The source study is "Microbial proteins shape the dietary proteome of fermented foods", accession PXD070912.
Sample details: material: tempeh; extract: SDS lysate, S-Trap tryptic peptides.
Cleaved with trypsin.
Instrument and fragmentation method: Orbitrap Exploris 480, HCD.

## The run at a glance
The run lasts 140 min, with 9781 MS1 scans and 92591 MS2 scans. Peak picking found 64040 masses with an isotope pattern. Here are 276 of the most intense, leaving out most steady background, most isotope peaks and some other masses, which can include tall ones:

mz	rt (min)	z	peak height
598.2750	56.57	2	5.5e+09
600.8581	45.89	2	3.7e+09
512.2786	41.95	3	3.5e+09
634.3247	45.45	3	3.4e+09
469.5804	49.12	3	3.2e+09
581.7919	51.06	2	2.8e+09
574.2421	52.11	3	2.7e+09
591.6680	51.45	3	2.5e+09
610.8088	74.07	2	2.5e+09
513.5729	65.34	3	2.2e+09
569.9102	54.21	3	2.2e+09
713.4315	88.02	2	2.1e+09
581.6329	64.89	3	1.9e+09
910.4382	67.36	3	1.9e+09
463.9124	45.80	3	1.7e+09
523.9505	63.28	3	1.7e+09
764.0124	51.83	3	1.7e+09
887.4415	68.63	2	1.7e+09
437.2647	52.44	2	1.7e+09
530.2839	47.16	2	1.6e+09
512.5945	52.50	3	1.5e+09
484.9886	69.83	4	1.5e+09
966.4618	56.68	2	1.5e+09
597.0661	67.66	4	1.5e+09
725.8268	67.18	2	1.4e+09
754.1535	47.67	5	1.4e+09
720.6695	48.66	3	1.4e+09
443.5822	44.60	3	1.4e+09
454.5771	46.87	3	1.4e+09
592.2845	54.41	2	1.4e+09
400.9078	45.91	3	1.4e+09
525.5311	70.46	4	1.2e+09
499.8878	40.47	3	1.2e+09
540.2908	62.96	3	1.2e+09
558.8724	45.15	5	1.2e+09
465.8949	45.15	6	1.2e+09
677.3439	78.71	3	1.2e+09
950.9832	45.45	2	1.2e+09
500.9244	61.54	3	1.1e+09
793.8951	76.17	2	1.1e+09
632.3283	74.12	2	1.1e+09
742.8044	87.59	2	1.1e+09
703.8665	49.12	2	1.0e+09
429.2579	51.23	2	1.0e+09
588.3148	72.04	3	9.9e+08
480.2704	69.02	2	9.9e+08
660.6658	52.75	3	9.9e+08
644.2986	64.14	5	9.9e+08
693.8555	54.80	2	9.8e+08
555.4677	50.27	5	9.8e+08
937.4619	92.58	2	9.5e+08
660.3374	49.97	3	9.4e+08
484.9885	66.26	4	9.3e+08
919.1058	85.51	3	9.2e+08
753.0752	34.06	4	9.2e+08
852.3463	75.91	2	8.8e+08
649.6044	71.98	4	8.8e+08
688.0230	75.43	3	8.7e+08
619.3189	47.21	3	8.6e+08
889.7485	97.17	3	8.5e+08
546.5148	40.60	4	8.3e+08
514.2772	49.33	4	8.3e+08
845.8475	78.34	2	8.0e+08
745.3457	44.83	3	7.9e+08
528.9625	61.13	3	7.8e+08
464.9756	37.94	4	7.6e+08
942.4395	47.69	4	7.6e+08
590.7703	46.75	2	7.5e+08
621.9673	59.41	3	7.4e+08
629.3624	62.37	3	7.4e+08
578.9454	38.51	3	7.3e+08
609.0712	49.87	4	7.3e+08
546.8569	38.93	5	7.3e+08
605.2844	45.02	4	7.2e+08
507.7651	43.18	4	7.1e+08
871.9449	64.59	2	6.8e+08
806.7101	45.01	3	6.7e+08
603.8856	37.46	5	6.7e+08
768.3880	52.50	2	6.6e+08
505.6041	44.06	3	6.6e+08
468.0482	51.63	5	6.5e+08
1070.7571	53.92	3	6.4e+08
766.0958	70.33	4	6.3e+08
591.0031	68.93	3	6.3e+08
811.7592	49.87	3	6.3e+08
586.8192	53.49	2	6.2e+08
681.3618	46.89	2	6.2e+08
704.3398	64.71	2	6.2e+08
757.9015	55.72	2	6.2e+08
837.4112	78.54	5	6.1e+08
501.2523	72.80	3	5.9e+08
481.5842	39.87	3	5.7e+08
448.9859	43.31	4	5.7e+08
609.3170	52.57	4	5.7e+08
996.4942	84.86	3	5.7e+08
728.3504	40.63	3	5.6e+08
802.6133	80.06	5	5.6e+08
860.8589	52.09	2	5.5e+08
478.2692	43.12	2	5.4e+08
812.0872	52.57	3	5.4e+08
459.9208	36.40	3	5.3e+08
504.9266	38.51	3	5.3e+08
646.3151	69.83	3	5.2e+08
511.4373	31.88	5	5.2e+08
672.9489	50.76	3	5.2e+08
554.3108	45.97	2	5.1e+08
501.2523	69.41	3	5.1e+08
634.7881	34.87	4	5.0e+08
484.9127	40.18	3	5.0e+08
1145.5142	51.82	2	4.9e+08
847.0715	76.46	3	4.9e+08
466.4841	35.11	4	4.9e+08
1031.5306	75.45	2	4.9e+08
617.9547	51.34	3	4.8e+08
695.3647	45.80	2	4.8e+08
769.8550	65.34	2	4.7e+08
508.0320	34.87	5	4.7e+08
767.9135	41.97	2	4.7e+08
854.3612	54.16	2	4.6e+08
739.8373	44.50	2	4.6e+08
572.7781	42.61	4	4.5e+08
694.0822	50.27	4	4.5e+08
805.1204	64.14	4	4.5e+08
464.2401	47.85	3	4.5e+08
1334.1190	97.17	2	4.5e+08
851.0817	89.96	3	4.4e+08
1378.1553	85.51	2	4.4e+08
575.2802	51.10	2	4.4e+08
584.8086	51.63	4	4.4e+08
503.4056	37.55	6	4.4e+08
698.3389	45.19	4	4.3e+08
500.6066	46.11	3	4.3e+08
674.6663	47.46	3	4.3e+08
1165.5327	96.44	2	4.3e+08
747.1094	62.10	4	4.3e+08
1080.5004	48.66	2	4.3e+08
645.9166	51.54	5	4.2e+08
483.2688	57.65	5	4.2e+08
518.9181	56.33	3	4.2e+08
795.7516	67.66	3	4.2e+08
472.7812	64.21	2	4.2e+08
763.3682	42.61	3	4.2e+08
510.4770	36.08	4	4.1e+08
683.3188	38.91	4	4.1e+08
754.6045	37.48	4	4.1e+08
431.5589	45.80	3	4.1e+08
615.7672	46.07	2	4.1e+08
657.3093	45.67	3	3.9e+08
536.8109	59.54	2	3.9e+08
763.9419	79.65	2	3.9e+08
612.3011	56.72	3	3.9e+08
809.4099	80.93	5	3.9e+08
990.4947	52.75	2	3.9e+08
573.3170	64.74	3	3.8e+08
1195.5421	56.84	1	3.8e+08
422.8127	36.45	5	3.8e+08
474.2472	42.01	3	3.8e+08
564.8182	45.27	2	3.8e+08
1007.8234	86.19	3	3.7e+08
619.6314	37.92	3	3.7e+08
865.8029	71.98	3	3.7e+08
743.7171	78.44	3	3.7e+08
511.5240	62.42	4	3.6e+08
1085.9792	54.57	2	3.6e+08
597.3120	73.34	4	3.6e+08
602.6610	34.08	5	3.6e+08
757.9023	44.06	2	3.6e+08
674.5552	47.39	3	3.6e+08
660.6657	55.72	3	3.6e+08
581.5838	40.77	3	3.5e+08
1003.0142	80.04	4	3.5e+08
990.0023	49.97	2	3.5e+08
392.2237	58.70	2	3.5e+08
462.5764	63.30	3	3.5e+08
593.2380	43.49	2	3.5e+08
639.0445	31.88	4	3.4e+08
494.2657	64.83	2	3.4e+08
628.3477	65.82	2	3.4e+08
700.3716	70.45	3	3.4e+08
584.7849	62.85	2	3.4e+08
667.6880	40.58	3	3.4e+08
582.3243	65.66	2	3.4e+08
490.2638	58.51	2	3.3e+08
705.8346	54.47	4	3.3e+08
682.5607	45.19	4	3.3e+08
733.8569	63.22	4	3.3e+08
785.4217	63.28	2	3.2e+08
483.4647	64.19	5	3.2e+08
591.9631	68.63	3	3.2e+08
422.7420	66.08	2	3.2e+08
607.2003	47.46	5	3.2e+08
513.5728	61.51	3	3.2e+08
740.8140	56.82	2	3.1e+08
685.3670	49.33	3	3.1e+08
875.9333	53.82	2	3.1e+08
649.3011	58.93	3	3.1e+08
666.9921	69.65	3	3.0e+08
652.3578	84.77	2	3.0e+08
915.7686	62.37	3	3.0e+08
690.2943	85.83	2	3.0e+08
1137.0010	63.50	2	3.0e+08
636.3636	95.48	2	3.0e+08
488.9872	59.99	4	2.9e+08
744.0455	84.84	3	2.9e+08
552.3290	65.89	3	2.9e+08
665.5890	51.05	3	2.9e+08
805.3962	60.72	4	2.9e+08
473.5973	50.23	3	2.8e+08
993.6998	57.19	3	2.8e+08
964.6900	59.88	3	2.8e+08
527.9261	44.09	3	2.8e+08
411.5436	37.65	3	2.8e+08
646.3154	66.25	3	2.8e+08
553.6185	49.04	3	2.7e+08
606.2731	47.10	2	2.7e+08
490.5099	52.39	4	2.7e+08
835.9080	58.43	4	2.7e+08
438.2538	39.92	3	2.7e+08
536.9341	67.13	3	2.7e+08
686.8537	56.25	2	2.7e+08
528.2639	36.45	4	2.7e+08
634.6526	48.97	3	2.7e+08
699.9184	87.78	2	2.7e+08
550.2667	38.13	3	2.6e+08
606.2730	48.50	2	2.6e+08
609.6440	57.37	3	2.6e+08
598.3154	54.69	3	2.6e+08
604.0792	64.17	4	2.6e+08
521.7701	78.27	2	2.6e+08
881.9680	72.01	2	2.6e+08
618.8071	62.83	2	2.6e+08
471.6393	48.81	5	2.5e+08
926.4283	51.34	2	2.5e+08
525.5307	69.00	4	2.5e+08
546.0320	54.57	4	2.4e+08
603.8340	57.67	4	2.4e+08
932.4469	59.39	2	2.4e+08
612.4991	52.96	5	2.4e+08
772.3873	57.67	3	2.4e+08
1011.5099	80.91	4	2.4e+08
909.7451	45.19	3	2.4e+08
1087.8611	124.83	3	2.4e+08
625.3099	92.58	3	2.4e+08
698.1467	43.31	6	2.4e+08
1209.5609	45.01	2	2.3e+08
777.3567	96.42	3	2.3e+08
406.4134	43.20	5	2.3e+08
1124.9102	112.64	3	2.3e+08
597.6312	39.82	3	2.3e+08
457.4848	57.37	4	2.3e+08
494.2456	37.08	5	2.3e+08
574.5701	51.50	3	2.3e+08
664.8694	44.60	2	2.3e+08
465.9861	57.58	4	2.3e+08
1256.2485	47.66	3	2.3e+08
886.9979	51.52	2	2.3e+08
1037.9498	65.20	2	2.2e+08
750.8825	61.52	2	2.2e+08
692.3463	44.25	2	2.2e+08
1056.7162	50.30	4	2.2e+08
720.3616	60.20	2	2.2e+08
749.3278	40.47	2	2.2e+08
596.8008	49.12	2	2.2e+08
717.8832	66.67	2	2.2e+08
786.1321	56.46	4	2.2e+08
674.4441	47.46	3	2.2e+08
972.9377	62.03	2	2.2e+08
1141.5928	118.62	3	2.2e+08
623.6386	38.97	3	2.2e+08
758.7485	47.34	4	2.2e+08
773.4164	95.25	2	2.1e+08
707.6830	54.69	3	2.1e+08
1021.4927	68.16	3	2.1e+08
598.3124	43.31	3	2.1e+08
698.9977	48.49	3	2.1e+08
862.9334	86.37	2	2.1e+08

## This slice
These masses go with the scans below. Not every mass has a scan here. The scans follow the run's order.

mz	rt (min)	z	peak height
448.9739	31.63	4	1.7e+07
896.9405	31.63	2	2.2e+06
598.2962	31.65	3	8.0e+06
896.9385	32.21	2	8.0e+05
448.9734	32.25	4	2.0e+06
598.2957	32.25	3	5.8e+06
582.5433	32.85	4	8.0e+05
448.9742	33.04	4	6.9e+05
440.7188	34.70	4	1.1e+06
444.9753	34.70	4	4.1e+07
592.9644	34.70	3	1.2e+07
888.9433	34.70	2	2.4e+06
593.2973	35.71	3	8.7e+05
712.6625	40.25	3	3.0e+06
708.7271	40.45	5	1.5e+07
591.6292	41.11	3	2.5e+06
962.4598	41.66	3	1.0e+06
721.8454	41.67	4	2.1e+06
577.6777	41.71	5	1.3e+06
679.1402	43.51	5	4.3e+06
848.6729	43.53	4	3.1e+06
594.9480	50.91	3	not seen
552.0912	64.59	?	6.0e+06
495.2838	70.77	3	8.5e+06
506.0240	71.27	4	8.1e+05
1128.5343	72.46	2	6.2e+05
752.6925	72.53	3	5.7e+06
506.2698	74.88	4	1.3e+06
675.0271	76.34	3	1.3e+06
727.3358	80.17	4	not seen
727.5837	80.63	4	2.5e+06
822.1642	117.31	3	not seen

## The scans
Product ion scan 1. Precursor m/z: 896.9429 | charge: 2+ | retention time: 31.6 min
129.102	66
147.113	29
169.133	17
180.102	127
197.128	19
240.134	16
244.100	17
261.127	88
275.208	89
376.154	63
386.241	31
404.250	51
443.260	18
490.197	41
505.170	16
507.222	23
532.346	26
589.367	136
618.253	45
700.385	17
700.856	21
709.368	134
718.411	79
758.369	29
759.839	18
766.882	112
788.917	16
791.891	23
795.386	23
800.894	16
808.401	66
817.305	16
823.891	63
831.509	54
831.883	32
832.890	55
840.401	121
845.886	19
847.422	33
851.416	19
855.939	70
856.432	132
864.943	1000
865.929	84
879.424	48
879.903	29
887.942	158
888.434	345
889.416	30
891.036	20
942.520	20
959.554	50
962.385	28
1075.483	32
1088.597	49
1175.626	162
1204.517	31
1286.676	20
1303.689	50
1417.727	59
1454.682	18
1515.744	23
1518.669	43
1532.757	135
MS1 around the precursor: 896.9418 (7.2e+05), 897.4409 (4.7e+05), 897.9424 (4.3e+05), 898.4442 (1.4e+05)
Candidates, best first:
* IM[Oxidation]DNQSEQLEGKEKK: 0.99
Peak identities: 147.11 (y1), 275.21 (y2), 404.25 (y3), 532.35 (y4), 589.37 (y5), 718.41 (y6), 959.55 (y8), 1088.60 (y9), 1175.63 (y10), 1303.69 (y11), 1417.73 (y12), 709.37 (y12²⁺), 1532.76 (y13), 766.88 (y13²⁺), 840.40 (y14²⁺), 261.13 (b2), 376.15 (b3), 490.20 (b4), 618.25 (b5), 962.39 (b8), 1075.48 (b9), 1204.52 (b10), 1518.67 (b13), 759.84 (b13²⁺), 823.89 (b14²⁺), 129.10 (y1-H2O), 386.24 (y3-H2O), 942.52 (y8-NH3), 700.86 (y12-NH3²⁺), 1515.74 (y13-NH3), 758.37 (y13-NH3²⁺), 808.40 (y14-CH4SO²⁺), 831.88 (y14-NH3²⁺), 197.13 (b2-CH4SO), 817.31 (b7-NH3), 1454.68 (b13-CH4SO), 864.94 (p-CH4SO²⁺), 887.94 (p-H2O²⁺), 888.43 (p-NH3²⁺), 443.26 (int. GKEK), 505.17 (int. M[Oxidation]DNQ)

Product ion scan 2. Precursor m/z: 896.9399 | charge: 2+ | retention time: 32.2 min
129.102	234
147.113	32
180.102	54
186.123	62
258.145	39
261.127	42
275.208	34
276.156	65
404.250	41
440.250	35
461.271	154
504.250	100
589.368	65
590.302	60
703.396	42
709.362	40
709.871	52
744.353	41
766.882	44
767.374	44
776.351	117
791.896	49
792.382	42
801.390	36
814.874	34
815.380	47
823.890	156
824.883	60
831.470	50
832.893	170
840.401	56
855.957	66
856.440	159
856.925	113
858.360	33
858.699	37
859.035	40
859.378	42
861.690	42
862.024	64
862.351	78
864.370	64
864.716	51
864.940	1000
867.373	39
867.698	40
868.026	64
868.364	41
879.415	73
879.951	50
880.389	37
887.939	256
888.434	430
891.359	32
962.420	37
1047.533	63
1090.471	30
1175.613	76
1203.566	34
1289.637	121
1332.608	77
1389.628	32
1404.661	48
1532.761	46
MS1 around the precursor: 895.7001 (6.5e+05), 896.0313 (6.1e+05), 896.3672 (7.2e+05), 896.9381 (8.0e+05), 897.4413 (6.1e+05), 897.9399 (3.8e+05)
The same precursor as scan 1. Recurring here: that scan's y1, y2, y3, y5, y12²⁺, y13, y13²⁺ and y14²⁺.
Candidates, best first:
* IM[Oxidation]DNQSEQLEGKEKK: 0.99
Peak identities: 147.11 (y1), 275.21 (y2), 404.25 (y3), 589.37 (y5), 709.36 (y12²⁺), 1532.76 (y13), 766.88 (y13²⁺), 840.40 (y14²⁺), 261.13 (b2), 1389.63 (b12), 823.89 (b14²⁺), 129.10 (y1-H2O), 815.38 (b14-NH3²⁺), 864.94 (p-CH4SO²⁺), 887.94 (p-H2O²⁺), 888.43 (p-NH3²⁺), 709.87 (y12²⁺ iso1)

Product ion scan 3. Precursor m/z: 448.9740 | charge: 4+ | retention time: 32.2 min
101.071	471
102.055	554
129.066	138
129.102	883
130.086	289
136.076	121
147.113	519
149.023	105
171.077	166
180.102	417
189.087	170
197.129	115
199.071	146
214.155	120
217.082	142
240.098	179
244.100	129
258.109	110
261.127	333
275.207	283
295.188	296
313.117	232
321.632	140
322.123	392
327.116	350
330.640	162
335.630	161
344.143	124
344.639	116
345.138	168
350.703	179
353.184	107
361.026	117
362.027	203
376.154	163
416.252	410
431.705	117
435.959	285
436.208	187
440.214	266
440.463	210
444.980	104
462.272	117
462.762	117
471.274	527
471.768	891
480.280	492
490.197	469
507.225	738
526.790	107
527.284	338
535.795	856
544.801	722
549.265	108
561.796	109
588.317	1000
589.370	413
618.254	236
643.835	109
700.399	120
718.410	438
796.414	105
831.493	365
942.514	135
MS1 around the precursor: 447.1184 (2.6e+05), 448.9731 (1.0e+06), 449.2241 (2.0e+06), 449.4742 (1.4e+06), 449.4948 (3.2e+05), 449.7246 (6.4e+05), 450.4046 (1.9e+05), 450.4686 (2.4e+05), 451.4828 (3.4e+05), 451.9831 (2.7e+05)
The same neutral mass as scan 2, in a different charge state and at about the same time. The peaks in common include that scan's b2, y1, y2 and y5.
Candidates, best first:
* IM[Oxidation]DNQSEQLEGKEKK: 0.99
Peak identities: 147.11 (y1), 275.21 (y2), 589.37 (y5), 295.19 (y5²⁺), 197.13 (y5³⁺), 718.41 (y6), 831.49 (y7), 416.25 (y7²⁺), 480.28 (y8²⁺), 544.80 (y9²⁺), 588.32 (y10²⁺), 261.13 (b2), 376.15 (b3), 490.20 (b4), 618.25 (b5), 129.10 (y1-H2O), 130.09 (y1-NH3), 700.40 (y6-H2O), 350.70 (y6-H2O²⁺), 471.27 (y8-H2O²⁺), 471.77 (y8-NH3²⁺), 535.80 (y9-H2O²⁺), 643.84 (y11-NH3²⁺), 189.09 (int. SE-CO), 199.07 (int. SE-H2O), 217.08 (int. SE), 240.10 (int. EQ-H2O), 258.11 (int. EQ), 345.14 (int. QSE), 101.07 (imm. Q), 102.06 (imm. E)

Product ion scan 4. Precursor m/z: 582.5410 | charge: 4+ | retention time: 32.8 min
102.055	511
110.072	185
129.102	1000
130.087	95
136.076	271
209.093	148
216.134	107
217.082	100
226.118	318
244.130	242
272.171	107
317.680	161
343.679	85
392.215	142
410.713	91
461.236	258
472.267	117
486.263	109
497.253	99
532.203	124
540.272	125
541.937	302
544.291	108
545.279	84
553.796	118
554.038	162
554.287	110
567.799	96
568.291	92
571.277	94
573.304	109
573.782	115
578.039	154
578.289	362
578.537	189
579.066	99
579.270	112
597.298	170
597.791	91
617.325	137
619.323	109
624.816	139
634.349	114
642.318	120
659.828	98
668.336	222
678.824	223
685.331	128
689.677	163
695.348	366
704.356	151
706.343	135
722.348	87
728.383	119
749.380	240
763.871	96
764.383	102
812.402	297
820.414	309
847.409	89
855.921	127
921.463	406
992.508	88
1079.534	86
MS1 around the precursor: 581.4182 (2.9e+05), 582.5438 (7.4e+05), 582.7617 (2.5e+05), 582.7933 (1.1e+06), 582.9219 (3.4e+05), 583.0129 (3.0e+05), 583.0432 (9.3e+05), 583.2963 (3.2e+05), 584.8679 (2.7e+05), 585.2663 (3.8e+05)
Candidates, best first:
* DKSASKSPGIYNSATADNKTGSK: 0.99
Peak identities: 392.22 (y4), 634.35 (y6), 317.68 (y6²⁺), 749.38 (y7), 820.41 (y8), 410.71 (y8²⁺), 921.46 (y9), 461.24 (y9²⁺), 992.51 (y10), 1079.53 (y11), 540.27 (y11²⁺), 597.30 (y12²⁺), 678.82 (y13²⁺), 763.87 (y15²⁺), 812.40 (y16²⁺), 541.94 (y16³⁺), 855.92 (y17²⁺), 695.35 (y21³⁺), 244.13 (b2), 617.33 (b6), 704.36 (b7), 486.26 (b10²⁺), 567.80 (b11²⁺), 624.82 (b12²⁺), 668.34 (b13²⁺), 847.41 (b17²⁺), 129.10 (y1-H2O), 130.09 (y1-NH3), 226.12 (b2-H2O), 343.68 (b7-H2O²⁺), 659.83 (b13-NH3²⁺), 216.13 (a2), 578.04 (p-H2O⁴⁺), 578.29 (p-NH3⁴⁺), 136.08 (imm. Y), 578.54 (p-NH3⁴⁺ iso1)

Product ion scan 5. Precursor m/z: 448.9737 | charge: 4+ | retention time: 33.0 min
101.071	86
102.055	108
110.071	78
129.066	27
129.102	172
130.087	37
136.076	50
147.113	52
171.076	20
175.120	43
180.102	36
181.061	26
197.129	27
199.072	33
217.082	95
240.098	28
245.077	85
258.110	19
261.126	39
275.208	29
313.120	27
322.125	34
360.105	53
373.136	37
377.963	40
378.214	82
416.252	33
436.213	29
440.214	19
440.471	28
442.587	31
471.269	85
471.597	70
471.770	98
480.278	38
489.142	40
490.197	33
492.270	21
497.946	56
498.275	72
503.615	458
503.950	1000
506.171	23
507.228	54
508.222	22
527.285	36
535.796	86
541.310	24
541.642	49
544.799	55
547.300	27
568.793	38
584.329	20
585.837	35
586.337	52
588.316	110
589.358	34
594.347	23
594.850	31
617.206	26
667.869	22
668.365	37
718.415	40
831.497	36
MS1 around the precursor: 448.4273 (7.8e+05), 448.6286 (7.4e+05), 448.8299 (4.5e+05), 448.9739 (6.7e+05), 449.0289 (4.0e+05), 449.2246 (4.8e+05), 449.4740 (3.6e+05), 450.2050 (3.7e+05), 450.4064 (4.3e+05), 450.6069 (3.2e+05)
Same neutral mass as scan 2, in a different charge state. Recurring here: scan 2's b2, y1, y2 and y5.
Candidates, best first:
* IM[Oxidation]DNQSEQLEGKEKK: 0.99
Peak identities: 147.11 (y1), 275.21 (y2), 589.36 (y5), 197.13 (y5³⁺), 718.42 (y6), 831.50 (y7), 416.25 (y7²⁺), 480.28 (y8²⁺), 544.80 (y9²⁺), 588.32 (y10²⁺), 261.13 (b2), 490.20 (b4), 129.10 (y1-H2O), 130.09 (y1-NH3), 471.27 (y8-H2O²⁺), 471.77 (y8-NH3²⁺), 535.80 (y9-H2O²⁺), 101.07 (imm. Q), 102.06 (imm. E)

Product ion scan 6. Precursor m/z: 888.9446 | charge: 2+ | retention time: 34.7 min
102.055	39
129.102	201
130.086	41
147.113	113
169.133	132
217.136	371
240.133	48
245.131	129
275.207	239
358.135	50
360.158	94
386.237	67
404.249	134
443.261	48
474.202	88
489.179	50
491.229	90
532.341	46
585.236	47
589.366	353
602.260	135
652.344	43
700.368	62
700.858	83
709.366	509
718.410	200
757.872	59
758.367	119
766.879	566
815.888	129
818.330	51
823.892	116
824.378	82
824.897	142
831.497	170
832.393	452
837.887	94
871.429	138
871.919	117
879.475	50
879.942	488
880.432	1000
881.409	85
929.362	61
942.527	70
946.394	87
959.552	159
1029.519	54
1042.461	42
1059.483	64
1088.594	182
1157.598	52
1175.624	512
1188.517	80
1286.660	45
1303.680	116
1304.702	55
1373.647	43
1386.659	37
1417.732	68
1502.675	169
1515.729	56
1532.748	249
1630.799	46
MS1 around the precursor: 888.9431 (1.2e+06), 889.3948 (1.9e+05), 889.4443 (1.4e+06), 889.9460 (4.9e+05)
Compared with scan 2, this peptide measures about 15.99 Da lighter. Recurring here: scan 2's y1, y2, y3, y5, y12²⁺, y13 and y13²⁺. Moved by the same mass, divided by the ion's charge: that scan's b2 to 245.13, b12 to 1373.65, b14²⁺ to 815.89, y14²⁺ to 832.39.
Candidates, best first:
* IMDNQSEQLEGKEKK: 0.99
Peak identities: 147.11 (y1), 275.21 (y2), 404.25 (y3), 532.34 (y4), 589.37 (y5), 718.41 (y6), 831.50 (y7), 959.55 (y8), 1088.59 (y9), 1175.62 (y10), 1303.68 (y11), 652.34 (y11²⁺), 1417.73 (y12), 709.37 (y12²⁺), 1532.75 (y13), 766.88 (y13²⁺), 832.39 (y14²⁺), 245.13 (b2), 360.16 (b3), 474.20 (b4), 602.26 (b5), 818.33 (b7), 946.39 (b8), 1059.48 (b9), 1188.52 (b10), 1373.65 (b12), 1502.68 (b13), 815.89 (b14²⁺), 129.10 (y1-H2O), 130.09 (y1-NH3), 386.24 (y3-H2O), 942.53 (y8-NH3), 1286.66 (y11-NH3), 700.37 (y12-H2O²⁺), 700.86 (y12-NH3²⁺), 1515.73 (y13-NH3), 757.87 (y13-H2O²⁺), 758.37 (y13-NH3²⁺), 823.89 (y14-NH3²⁺), 585.24 (b5-NH3), 929.36 (b8-NH3), 1042.46 (b9-NH3), 217.14 (a2), 879.94 (p-H2O²⁺), 880.43 (p-NH3²⁺), 358.14 (int. DNQ), 443.26 (int. GKEK), 489.18 (int. MDNQ), 102.06 (imm. E)

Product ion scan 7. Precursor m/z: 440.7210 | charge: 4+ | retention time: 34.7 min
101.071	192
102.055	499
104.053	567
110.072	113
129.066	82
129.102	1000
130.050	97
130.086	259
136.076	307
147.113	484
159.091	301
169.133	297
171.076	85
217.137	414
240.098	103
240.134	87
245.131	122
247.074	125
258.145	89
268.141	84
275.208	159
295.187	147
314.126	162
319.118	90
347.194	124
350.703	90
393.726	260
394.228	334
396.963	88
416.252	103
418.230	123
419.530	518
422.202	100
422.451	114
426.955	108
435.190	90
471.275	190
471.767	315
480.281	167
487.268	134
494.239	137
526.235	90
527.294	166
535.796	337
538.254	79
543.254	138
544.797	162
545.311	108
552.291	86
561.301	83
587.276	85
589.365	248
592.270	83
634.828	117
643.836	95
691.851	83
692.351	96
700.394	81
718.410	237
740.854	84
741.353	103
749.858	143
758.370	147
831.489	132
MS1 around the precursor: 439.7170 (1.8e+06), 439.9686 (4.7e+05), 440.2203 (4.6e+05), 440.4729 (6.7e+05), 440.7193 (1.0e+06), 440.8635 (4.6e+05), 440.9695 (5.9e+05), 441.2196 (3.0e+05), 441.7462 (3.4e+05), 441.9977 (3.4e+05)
Candidates, best first:
* IMDNQ[Ammonia-loss]SEQLEGKEKK: 0.45
* IMDN[Ammonia-loss]QSEQLEGKEKK: 0.20
* IMDNQSEQ[Ammonia-loss]LEGKEKK: 0.10
The fragments leave the site open.
Peak identities under the best match: 147.11 (y1), 275.21 (y2), 589.37 (y5), 295.19 (y5²⁺), 718.41 (y6), 831.49 (y7), 416.25 (y7²⁺), 480.28 (y8²⁺), 544.80 (y9²⁺), 643.84 (y11²⁺), 758.37 (y13²⁺), 245.13 (b2), 129.10 (y1-H2O), 130.09 (y1-NH3), 700.39 (y6-H2O), 350.70 (y6-H2O²⁺), 471.28 (y8-H2O²⁺), 471.77 (y8-NH3²⁺), 535.80 (y9-H2O²⁺), 634.83 (y11-H2O²⁺), 691.85 (y12-H2O²⁺), 692.35 (y12-NH3²⁺), 749.86 (y13-NH3²⁺), 217.14 (a2), 240.13 (int. KE-H2O), 247.07 (int. MD), 258.15 (int. KE), 101.07 (imm. Q), 102.06 (imm. E), 104.05 (imm. M)

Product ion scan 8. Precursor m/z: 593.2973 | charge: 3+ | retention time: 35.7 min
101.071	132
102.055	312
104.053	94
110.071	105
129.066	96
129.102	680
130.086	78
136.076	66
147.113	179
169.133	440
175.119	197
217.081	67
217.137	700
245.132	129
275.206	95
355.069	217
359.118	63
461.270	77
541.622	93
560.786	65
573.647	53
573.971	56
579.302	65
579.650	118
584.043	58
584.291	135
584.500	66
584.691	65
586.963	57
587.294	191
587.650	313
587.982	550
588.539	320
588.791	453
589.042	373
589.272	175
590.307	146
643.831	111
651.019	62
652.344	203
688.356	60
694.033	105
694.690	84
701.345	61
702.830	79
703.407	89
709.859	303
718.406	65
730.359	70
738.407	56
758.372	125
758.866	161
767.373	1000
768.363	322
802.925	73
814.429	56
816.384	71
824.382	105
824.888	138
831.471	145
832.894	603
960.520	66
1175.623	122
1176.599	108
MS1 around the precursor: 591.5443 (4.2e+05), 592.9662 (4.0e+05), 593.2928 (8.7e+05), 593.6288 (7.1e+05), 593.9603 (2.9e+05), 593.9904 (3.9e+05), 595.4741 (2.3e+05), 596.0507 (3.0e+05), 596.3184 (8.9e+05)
Against scan 6, this peptide measures about 1.00 Da heavier. Recurring here: scan 6's b2, y1, y2, y6, y10 and y11²⁺. Moved by the same mass, divided by the ion's charge: scan 6's b14²⁺ to 816.38, y12²⁺ to 709.86, y13²⁺ to 767.37, y14²⁺ to 832.89.
Candidates, best first:
* IMDN[Deamidated]QSEQLEGKEKK: 0.85
Peak identities: 147.11 (y1), 275.21 (y2), 718.41 (y6), 1175.62 (y10), 652.34 (y11²⁺), 709.86 (y12²⁺), 767.37 (y13²⁺), 832.89 (y14²⁺), 245.13 (b2), 816.38 (b14²⁺), 129.10 (y1-H2O), 130.09 (y1-NH3), 643.83 (y11-NH3²⁺), 701.35 (y12-NH3²⁺), 758.37 (y13-H2O²⁺), 758.87 (y13-NH3²⁺), 824.38 (y14-NH3²⁺), 217.14 (a2), 587.29 (p-H2O³⁺), 359.12 (int. DN[Deamidated]Q), 101.07 (imm. Q), 102.06 (imm. E), 104.05 (imm. M), 824.89 (y14-NH3²⁺ iso1)

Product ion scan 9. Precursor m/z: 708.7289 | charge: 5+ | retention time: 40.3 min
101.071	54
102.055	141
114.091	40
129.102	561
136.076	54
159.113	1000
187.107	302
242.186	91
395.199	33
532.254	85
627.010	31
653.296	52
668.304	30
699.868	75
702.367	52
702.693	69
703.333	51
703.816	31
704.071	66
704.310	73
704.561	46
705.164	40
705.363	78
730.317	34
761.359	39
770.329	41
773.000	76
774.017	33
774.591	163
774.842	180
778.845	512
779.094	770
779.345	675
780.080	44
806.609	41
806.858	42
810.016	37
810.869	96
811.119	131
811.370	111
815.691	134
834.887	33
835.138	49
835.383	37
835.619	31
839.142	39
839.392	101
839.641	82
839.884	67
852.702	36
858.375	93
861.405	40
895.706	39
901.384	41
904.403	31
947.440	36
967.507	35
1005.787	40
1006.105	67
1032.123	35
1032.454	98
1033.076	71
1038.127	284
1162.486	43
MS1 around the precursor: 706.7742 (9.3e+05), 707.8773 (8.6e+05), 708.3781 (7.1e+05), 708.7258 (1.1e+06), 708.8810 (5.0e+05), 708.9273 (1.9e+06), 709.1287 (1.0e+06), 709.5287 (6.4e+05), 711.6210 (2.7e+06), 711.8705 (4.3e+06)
Candidates, best first: none found

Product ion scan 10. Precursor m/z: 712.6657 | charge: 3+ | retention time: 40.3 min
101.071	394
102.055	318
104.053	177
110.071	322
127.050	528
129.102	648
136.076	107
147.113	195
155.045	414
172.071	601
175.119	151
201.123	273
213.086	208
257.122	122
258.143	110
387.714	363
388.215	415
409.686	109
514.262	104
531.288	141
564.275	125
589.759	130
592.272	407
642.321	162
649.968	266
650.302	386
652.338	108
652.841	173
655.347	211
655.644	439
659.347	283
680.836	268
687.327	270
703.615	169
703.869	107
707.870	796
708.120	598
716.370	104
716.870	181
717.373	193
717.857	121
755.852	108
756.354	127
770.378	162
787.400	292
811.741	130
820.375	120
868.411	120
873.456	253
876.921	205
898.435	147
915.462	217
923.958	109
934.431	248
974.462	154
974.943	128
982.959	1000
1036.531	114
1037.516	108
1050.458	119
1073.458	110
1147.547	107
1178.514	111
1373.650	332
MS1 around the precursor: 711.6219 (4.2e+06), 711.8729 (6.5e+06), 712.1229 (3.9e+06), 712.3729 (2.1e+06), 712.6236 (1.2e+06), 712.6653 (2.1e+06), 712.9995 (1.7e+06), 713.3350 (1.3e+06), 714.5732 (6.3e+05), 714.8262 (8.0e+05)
Candidates, best first:
* GNPDIEHPETMQQQQQQK: 0.99
Peak identities: 147.11 (y1), 531.29 (y4), 659.35 (y5), 787.40 (y6), 915.46 (y7), 1147.55 (y9), 1373.65 (y11), 687.33 (y11²⁺), 755.85 (y12²⁺), 820.38 (y13²⁺), 876.92 (y14²⁺), 934.43 (y15²⁺), 982.96 (y16²⁺), 655.64 (y16³⁺), 172.07 (b2), 129.10 (y1-H2O), 258.14 (y2-NH3), 514.26 (y4-NH3), 642.32 (y5-NH3), 770.38 (y6-NH3), 898.44 (y7-NH3), 868.41 (y14-NH3²⁺), 155.05 (b2-NH3), 1073.46 (b10-NH3), 592.27 (int. PDIEH), 101.07 (imm. Q), 102.06 (imm. E), 104.05 (imm. M), 110.07 (imm. H), 756.35 (y12²⁺ iso1)

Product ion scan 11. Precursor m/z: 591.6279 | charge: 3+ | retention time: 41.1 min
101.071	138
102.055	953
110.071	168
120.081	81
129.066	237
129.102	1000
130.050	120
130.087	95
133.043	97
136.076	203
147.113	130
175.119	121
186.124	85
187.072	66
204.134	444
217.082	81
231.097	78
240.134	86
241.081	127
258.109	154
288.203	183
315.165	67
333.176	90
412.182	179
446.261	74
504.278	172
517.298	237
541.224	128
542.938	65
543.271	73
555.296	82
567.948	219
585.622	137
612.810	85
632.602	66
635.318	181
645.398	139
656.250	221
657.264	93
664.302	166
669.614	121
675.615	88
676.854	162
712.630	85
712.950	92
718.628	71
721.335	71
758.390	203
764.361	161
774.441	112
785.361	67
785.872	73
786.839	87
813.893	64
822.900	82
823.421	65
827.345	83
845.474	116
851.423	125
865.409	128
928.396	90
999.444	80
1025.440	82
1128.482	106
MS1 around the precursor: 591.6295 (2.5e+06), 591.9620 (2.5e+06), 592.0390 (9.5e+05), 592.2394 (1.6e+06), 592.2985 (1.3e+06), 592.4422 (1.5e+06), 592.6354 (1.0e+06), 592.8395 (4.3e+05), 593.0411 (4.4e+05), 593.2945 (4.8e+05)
Candidates, best first:
* AGEYKDYTAEKAIEGK: 0.99
Peak identities: 147.11 (y1), 204.13 (y2), 333.18 (y3), 446.26 (y4), 517.30 (y5), 645.40 (y6), 774.44 (y7), 845.47 (y8), 555.30 (y10²⁺), 612.81 (y11²⁺), 676.85 (y12²⁺), 758.39 (y13²⁺), 822.90 (y14²⁺), 851.42 (y15²⁺), 567.95 (y15³⁺), 129.07 (b2), 258.11 (b3), 664.30 (b6), 827.35 (b7), 928.40 (b8), 999.44 (b9), 1128.48 (b10), 813.89 (b15²⁺), 129.10 (y1-H2O), 130.09 (y1-NH3), 186.12 (y2-H2O), 315.17 (y3-H2O), 101.07 (a2), 585.62 (p-H2O³⁺), 102.06 (imm. E), 136.08 (imm. Y)

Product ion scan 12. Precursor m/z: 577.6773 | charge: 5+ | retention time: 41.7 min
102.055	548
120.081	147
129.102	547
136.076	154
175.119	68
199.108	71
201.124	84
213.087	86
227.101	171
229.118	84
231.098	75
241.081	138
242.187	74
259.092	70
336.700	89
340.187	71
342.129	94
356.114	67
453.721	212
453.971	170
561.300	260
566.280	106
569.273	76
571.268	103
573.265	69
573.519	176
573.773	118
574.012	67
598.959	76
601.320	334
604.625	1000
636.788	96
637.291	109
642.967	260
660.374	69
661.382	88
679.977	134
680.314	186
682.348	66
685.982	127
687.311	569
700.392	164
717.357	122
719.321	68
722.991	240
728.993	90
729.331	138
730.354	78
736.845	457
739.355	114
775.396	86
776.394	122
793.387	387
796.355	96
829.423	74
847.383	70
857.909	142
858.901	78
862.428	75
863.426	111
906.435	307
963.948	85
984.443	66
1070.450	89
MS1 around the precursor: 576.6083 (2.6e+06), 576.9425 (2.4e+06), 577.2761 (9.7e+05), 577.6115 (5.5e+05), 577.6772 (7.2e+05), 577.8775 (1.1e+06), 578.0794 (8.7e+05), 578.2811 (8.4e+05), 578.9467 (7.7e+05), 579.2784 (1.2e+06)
Candidates, best first:
* LKETEVEEDPELVTC[Carbamidomethyl]KHQC[Carbamidomethyl]QQQR: 0.99
Peak identities: 175.12 (y1), 719.32 (y5), 847.38 (y6), 984.44 (y7), 636.79 (y9²⁺), 687.31 (y10²⁺), 736.85 (y11²⁺), 793.39 (y12²⁺), 857.91 (y13²⁺), 906.44 (y14²⁺), 604.63 (y14³⁺), 963.95 (y15²⁺), 642.97 (y15³⁺), 685.98 (y16³⁺), 728.99 (y17³⁺), 242.19 (b2), 601.32 (b5), 700.39 (b6), 829.42 (b7), 199.11 (int. PE-CO), 201.12 (int. VT), 213.09 (int. DP), 227.10 (int. PE), 229.12 (int. EV), 231.10 (int. ET), 241.08 (int. EE-H2O), 259.09 (int. EE), 340.19 (int. PEL), 342.13 (int. EDP), 102.06 (imm. E), 637.29 (y9²⁺ iso1), 729.33 (y17³⁺ iso1)

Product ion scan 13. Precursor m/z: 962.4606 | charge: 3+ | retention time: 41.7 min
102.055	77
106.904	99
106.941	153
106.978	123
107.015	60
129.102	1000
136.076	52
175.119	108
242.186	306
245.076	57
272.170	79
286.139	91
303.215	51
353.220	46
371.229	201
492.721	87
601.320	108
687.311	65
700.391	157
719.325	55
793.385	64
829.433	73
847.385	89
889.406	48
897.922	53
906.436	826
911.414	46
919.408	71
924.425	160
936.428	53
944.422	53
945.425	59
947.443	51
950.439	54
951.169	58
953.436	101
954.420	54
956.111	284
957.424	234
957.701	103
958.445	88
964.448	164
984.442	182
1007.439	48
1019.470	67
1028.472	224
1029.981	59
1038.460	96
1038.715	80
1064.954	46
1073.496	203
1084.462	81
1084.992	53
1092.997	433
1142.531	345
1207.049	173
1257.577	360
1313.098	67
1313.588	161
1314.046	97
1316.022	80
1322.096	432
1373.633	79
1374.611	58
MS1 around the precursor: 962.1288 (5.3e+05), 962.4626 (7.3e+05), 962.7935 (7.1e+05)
Candidates, best first:
* LKETEVEEDPELVTC[Carbamidomethyl]KHQC[Carbamidomethyl]QQQR as its M+1 isotope: 0.99
Peak identities: 175.12 (y1), 719.33 (y5), 847.39 (y6), 984.44 (y7), 492.72 (y7²⁺), 1373.63 (y10), 687.31 (y10²⁺), 793.39 (y12²⁺), 906.44 (y14²⁺), 1028.47 (y16²⁺), 1093.00 (y17²⁺), 1142.53 (y18²⁺), 1207.05 (y19²⁺), 1257.58 (y20²⁺), 1322.10 (y21²⁺), 924.43 (y22³⁺), 242.19 (b2), 371.23 (b3), 601.32 (b5), 700.39 (b6), 829.43 (b7), 1073.50 (b9), 897.92 (y14-NH3²⁺), 1019.47 (y16-H2O²⁺), 1313.10 (y21-H2O²⁺), 1313.59 (y21-NH3²⁺), 353.22 (b3-H2O), 956.11 (p-H2O³⁺), 245.08 (int. ED), 102.06 (imm. E)

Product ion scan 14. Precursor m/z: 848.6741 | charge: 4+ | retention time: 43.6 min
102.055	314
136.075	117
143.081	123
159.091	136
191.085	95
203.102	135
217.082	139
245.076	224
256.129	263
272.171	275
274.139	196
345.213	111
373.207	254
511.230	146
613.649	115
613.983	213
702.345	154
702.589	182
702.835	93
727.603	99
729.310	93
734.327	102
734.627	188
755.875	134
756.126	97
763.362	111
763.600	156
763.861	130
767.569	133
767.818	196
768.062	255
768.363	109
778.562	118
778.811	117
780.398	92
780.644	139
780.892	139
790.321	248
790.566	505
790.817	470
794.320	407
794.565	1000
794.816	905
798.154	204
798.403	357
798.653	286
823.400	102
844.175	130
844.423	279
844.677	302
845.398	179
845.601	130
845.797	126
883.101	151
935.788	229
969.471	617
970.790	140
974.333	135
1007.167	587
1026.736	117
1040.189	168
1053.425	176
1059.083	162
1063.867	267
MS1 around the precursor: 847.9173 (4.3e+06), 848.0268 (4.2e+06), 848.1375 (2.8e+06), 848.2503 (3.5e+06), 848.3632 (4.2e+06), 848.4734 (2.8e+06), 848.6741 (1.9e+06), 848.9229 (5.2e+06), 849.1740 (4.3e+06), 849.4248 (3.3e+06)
Candidates, best first:
* TTAVITC[Carbamidomethyl]TLEKGGGTQKPIREEERESESER: 0.90
Peak identities: 511.23 (y8²⁺), 823.40 (y13²⁺), 768.06 (y20³⁺), 935.79 (y24³⁺), 969.47 (y25³⁺), 1007.17 (y26³⁺), 1040.19 (y27³⁺), 780.40 (y27⁴⁺), 1063.87 (y28³⁺), 798.15 (y28⁴⁺), 203.10 (b2), 274.14 (b3), 373.21 (b4), 256.13 (b3-H2O), 345.21 (a4), 844.18 (p-H2O⁴⁺), 844.42 (p-NH3⁴⁺), 102.06 (imm. E), 780.64 (y27⁴⁺ iso1), 780.89 (y27⁴⁺ iso2), 798.40 (y28⁴⁺ iso1), 798.65 (y28⁴⁺ iso2), 844.68 (p-NH3⁴⁺ iso1)

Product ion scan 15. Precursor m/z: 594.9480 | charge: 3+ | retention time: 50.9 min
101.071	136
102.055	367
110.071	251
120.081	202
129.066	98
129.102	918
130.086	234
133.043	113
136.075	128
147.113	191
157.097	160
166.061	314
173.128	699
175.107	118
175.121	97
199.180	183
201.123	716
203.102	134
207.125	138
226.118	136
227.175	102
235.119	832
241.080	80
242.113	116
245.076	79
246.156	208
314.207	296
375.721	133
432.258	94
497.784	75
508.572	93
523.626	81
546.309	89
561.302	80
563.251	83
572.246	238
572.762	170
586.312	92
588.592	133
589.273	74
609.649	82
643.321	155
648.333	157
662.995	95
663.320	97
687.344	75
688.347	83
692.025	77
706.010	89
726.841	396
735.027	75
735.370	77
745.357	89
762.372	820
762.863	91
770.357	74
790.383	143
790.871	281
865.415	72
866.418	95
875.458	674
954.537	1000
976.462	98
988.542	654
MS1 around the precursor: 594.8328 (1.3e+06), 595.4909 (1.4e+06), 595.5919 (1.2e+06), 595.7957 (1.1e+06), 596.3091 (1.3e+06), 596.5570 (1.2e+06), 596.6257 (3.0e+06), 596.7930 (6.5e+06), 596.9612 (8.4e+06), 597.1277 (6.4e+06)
Candidates, best first:
* TTGAPQNHWFGPAGDAR: 0.99
Peak identities: 175.12 (y1), 246.16 (y2), 643.32 (y7), 790.38 (y8), 976.46 (y9), 726.84 (y13²⁺), 508.57 (y14³⁺), 790.87 (y15²⁺), 203.10 (b2), 242.11 (b3-H2O), 175.11 (a2), 589.27 (p-NH3³⁺), 226.12 (int. GAP), 101.07 (imm. Q), 110.07 (imm. H), 120.08 (imm. F)

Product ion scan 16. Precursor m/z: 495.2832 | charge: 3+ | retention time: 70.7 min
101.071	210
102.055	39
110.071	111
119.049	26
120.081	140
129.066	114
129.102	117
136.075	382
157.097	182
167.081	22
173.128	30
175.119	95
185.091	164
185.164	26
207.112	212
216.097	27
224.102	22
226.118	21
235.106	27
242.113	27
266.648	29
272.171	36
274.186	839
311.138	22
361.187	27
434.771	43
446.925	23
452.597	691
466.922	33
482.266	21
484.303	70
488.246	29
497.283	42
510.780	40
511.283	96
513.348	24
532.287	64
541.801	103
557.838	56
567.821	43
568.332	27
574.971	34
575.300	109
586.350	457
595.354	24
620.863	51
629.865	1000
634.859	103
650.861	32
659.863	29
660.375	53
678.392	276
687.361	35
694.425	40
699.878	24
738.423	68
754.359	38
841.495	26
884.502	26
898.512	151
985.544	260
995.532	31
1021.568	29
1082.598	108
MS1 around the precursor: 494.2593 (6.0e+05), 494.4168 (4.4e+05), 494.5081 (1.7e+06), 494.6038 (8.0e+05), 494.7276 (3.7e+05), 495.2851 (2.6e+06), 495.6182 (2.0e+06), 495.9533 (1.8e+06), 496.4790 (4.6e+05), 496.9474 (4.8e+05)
Candidates, best first:
* GAPSGFVLPIRDVR: 0.99
Peak identities: 175.12 (y1), 274.19 (y2), 434.77 (y7²⁺), 484.30 (y8²⁺), 557.84 (y9²⁺), 586.35 (y10²⁺), 629.87 (y11²⁺), 678.39 (y12²⁺), 452.60 (y12³⁺), 129.07 (b2), 226.12 (b3), 738.42 (y6-NH3), 620.86 (y11-H2O²⁺), 101.07 (a2), 157.10 (int. PS-CO), 167.08 (int. PS-H2O), 185.09 (int. PS), 224.10 (int. PSG-H2O), 242.11 (int. PSG), 488.25 (int. PSGFV), 120.08 (imm. F)

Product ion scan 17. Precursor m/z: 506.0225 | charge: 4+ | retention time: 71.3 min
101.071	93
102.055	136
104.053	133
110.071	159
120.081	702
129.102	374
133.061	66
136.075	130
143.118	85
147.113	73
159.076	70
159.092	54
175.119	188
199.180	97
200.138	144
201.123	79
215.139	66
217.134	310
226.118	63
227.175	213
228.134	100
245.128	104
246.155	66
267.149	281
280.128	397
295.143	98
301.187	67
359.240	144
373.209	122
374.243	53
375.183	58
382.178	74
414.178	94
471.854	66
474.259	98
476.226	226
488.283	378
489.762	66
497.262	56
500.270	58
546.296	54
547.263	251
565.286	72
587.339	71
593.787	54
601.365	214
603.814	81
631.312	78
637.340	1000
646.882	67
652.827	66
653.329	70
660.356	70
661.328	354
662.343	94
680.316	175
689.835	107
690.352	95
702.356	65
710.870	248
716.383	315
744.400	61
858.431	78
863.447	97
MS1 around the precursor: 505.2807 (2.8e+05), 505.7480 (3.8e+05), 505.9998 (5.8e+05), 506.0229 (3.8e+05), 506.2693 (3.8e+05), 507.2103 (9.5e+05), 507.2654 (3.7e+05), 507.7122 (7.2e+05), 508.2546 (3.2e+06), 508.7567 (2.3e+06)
Candidates, best first:
* NIKHNGNISLDDVIEIAR: 0.99
Peak identities: 175.12 (y1), 246.16 (y2), 359.24 (y3), 488.28 (y4), 601.37 (y5), 301.19 (y5²⁺), 228.13 (b2), 489.76 (b9²⁺), 546.30 (b10²⁺), 603.81 (b11²⁺), 661.33 (b12²⁺), 200.14 (a2), 102.06 (imm. E), 110.07 (imm. H)

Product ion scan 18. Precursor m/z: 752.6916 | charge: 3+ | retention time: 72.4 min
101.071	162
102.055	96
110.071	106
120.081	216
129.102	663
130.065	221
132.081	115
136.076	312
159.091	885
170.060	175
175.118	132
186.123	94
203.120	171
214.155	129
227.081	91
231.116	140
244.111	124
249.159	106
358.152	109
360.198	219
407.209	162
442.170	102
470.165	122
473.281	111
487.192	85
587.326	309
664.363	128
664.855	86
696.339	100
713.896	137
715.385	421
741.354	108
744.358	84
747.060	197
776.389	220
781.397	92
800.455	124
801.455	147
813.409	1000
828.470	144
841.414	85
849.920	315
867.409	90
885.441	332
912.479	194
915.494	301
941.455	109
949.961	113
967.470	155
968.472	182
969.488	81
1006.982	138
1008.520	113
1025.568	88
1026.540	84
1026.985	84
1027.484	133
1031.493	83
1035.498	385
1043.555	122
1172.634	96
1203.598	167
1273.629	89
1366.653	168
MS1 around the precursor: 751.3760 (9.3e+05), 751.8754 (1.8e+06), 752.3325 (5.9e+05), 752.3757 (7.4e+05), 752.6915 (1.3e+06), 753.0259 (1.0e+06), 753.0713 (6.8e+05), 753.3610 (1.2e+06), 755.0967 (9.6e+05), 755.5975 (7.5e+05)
Candidates, best first:
* WGNEAFGKYC[Carbamidomethyl]QSLQNIANR: 0.99
Peak identities: 175.12 (y1), 360.20 (y3), 473.28 (y4), 587.33 (y5), 715.39 (y6), 828.47 (y7), 915.49 (y8), 1043.56 (y9), 1203.60 (y10), 1366.65 (y11), 776.39 (y13²⁺), 849.92 (y14²⁺), 885.44 (y15²⁺), 949.96 (y16²⁺), 1006.98 (y17²⁺), 1035.50 (y18²⁺), 244.11 (b2), 358.15 (b3), 487.19 (b4), 1026.54 (y9-NH3), 841.41 (y14-NH3²⁺), 941.46 (y16-NH3²⁺), 1026.99 (y18-NH3²⁺), 470.17 (b4-NH3), 186.12 (int. GK), 101.07 (imm. Q), 102.06 (imm. E), 120.08 (imm. F), 136.08 (imm. Y), 159.09 (imm. W), 1027.48 (y18-NH3²⁺ iso1)

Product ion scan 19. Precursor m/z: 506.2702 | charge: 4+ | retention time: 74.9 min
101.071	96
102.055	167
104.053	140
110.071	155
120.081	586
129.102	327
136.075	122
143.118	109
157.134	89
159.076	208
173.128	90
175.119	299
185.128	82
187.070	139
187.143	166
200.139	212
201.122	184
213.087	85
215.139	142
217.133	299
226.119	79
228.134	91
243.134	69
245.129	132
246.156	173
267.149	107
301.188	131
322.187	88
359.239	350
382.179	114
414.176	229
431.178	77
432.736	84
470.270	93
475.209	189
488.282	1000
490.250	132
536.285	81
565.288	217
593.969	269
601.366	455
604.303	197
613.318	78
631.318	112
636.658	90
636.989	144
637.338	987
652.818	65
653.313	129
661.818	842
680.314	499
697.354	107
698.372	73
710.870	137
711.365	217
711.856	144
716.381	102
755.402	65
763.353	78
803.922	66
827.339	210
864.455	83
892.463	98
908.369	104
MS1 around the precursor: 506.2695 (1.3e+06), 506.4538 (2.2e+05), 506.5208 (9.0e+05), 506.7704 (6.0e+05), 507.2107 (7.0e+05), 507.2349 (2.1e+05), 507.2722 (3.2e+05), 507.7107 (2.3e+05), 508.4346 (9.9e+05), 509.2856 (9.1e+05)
Compared with scan 17, the neutral mass is about 0.99 Da heavier. Shared peaks include that scan's b2, y1, y2, y3, y4, y5 and y5²⁺. Shifted by that mass, divided by the ion's charge: scan 17's b9²⁺ to 490.25, b11²⁺ to 604.30, b12²⁺ to 661.82.
Candidates, best first:
* NIKHN[Deamidated]GNISLDDVIEIAR: 0.70
* NIKHNGN[Deamidated]ISLDDVIEIAR: 0.15
* N[Deamidated]IKHNGNISLDDVIEIAR: 0.05
The fragments leave the site open.
Peak identities under the best match: 175.12 (y1), 246.16 (y2), 359.24 (y3), 488.28 (y4), 601.37 (y5), 301.19 (y5²⁺), 228.13 (b2), 892.46 (b8), 490.25 (b9²⁺), 604.30 (b11²⁺), 661.82 (b12²⁺), 470.27 (y4-H2O), 652.82 (b12-H2O²⁺), 200.14 (a2), 431.18 (int. SLDD), 102.06 (imm. E), 110.07 (imm. H)

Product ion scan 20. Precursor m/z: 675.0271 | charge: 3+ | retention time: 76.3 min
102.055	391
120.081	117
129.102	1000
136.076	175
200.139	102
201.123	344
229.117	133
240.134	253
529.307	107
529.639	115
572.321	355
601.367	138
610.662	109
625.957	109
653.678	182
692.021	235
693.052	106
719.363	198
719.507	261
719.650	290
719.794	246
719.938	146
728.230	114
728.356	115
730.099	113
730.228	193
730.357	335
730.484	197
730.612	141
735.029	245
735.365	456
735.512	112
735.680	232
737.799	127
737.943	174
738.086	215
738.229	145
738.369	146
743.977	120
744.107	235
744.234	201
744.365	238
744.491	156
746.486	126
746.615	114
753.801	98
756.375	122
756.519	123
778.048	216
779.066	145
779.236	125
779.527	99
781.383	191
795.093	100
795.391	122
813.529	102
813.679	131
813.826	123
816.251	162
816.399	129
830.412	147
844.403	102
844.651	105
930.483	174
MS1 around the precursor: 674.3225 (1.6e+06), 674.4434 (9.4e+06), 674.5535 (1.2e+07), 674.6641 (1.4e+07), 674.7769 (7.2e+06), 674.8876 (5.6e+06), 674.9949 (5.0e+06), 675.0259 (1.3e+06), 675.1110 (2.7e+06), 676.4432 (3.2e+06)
Candidates, best first:
* N[Deamidated]IKHNGNISLDDVIEIAR as its M+1 isotope: 0.35
* NIKHN[Deamidated]GNISLDDVIEIAR as its M+1 isotope: 0.20
Peak identities under the best match: 601.37 (y5), 930.48 (y8), 229.12 (b2), 756.38 (y14-NH3²⁺), 201.12 (a2), 102.06 (imm. E)

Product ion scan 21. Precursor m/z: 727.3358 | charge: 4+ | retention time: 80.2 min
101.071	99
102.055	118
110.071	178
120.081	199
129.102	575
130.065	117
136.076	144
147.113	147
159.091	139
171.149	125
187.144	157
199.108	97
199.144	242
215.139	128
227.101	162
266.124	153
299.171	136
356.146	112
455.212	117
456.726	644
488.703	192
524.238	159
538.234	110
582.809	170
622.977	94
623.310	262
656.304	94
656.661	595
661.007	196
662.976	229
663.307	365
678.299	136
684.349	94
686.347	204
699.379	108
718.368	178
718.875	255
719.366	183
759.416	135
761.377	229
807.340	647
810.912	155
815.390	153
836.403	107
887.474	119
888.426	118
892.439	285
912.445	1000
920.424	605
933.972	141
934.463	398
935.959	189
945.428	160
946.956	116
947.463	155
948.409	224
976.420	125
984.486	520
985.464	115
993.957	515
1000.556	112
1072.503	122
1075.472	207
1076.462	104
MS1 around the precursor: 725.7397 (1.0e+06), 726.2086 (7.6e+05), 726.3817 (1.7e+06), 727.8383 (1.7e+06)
Candidates, best first:
* AGHPEWELPDDAGKYNDVPESTGFFK: 0.90
Peak identities: 147.11 (y1), 686.35 (y6), 815.39 (y7), 912.45 (y8), 456.73 (y8²⁺), 945.43 (y17²⁺), 993.96 (y18²⁺), 662.98 (y18³⁺), 266.12 (b3), 678.30 (b6), 807.34 (b7), 920.42 (b8), 948.41 (b17²⁺), 129.10 (y1-H2O), 101.07 (a2), 199.11 (int. PE-CO), 227.10 (int. PE), 455.21 (int. ELPD), 102.06 (imm. E), 110.07 (imm. H), 120.08 (imm. F), 136.08 (imm. Y), 159.09 (imm. W), 663.31 (y18³⁺ iso1)

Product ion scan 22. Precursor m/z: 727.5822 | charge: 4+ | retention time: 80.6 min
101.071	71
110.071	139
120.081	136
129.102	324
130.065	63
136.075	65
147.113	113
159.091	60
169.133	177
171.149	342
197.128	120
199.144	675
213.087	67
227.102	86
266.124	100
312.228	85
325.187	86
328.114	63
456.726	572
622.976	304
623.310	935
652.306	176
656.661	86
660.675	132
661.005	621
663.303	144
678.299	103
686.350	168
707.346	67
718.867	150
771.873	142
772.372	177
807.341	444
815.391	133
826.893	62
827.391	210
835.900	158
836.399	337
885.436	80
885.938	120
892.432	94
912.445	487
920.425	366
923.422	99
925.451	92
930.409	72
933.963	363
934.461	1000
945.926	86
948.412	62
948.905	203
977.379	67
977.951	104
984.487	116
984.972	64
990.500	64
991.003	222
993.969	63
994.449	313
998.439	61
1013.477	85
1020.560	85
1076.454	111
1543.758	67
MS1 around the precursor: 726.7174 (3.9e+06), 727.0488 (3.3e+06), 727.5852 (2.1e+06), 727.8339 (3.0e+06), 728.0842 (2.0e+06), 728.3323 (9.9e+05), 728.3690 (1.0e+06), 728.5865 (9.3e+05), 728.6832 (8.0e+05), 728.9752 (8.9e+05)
Relative to scan 21, the neutral mass is about 0.99 Da heavier. Shared peaks include scan 21's b6, b7, b8, y1, y6, y7, y8 and y8²⁺. Moved by the same mass, divided by the ion's charge: that scan's b17²⁺ to 948.91, y17²⁺ to 945.93, y18²⁺ to 994.45, y18³⁺ to 663.30.
Candidates, best first:
* AGHPEWELPDDAGKYN[Deamidated]DVPESTGFFK: 0.75
Peak identities: 147.11 (y1), 686.35 (y6), 815.39 (y7), 912.45 (y8), 456.73 (y8²⁺), 945.93 (y17²⁺), 994.45 (y18²⁺), 663.30 (y18³⁺), 266.12 (b3), 678.30 (b6), 807.34 (b7), 920.43 (b8), 948.91 (b17²⁺), 998.44 (b18²⁺), 129.10 (y1-H2O), 101.07 (a2), 892.43 (a8), 328.11 (int. PDD), 110.07 (imm. H), 120.08 (imm. F), 136.08 (imm. Y), 159.09 (imm. W)

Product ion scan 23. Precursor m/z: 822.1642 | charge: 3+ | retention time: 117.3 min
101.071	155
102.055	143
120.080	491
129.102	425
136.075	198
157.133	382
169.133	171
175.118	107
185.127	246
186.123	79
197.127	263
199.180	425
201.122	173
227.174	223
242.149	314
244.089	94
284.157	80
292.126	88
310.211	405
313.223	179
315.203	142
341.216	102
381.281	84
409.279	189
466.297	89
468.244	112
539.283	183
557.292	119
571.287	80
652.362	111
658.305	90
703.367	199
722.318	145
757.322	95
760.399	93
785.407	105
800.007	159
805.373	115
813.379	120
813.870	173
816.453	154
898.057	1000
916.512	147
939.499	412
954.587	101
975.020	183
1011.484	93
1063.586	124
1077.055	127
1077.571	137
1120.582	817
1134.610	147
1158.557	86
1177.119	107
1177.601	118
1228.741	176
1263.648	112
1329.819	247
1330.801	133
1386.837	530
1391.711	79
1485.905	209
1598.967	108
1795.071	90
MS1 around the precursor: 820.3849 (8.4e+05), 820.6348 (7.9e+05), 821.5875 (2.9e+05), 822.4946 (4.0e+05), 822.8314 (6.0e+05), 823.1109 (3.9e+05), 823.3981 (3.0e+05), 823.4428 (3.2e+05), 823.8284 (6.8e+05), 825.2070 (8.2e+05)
Candidates, best first:
* ALGVDTIPVLVGPVTYLLLSKPAK: 0.90
Peak identities: 315.20 (y3), 1329.82 (y12), 1386.84 (y13), 1485.91 (y14), 1598.97 (y15), 800.01 (y15²⁺), 898.06 (y17²⁺), 954.59 (y18²⁺), 185.13 (b2), 242.15 (b3), 341.22 (b4), 557.29 (b6), 129.10 (y1-H2O), 201.12 (y2-NH3), 539.28 (b6-H2O), 652.36 (b7-H2O), 157.13 (a2), 313.22 (a4), 310.21 (int. IPV), 409.28 (int. PVLV), 136.08 (imm. Y)

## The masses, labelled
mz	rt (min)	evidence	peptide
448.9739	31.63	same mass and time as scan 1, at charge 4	IM[Oxidation]DNQSEQLEGKEKK
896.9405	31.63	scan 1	IM[Oxidation]DNQSEQLEGKEKK
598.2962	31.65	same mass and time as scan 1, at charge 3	IM[Oxidation]DNQSEQLEGKEKK
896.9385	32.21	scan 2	IM[Oxidation]DNQSEQLEGKEKK
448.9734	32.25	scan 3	IM[Oxidation]DNQSEQLEGKEKK
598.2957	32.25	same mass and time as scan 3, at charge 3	IM[Oxidation]DNQSEQLEGKEKK
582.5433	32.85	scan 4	DKSASKSPGIYNSATADNKTGSK
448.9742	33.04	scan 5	IM[Oxidation]DNQSEQLEGKEKK
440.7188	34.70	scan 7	IMDNQ[Ammonia-loss]SEQLEGKEKK (only a guess)
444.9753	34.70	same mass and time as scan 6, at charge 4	IMDNQSEQLEGKEKK
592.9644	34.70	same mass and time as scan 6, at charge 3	IMDNQSEQLEGKEKK
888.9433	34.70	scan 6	IMDNQSEQLEGKEKK
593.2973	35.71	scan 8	IMDN[Deamidated]QSEQLEGKEKK
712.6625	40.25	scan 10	GNPDIEHPETMQQQQQQK
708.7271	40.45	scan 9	unknown
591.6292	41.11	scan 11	AGEYKDYTAEKAIEGK
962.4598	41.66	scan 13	LKETEVEEDPELVTC[Carbamidomethyl]KHQC[Carbamidomethyl]QQQR as its M+1 isotope
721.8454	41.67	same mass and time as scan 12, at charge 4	LKETEVEEDPELVTC[Carbamidomethyl]KHQC[Carbamidomethyl]QQQR
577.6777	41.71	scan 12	LKETEVEEDPELVTC[Carbamidomethyl]KHQC[Carbamidomethyl]QQQR
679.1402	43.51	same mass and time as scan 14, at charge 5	TTAVITC[Carbamidomethyl]TLEKGGGTQKPIREEERESESER
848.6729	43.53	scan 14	TTAVITC[Carbamidomethyl]TLEKGGGTQKPIREEERESESER
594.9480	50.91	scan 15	TTGAPQNHWFGPAGDAR
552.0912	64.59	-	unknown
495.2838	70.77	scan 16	GAPSGFVLPIRDVR
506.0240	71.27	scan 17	NIKHNGNISLDDVIEIAR
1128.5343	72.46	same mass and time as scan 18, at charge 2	WGNEAFGKYC[Carbamidomethyl]QSLQNIANR
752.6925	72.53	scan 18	WGNEAFGKYC[Carbamidomethyl]QSLQNIANR
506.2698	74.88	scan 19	NIKHN[Deamidated]GNISLDDVIEIAR (site uncertain)
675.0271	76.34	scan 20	N[Deamidated]IKHNGNISLDDVIEIAR as its M+1 isotope (only a guess)
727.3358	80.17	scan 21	AGHPEWELPDDAGKYNDVPESTGFFK
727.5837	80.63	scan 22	AGHPEWELPDDAGKYN[Deamidated]DVPESTGFFK (uncertain)
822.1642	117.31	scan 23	ALGVDTIPVLVGPVTYLLLSKPAK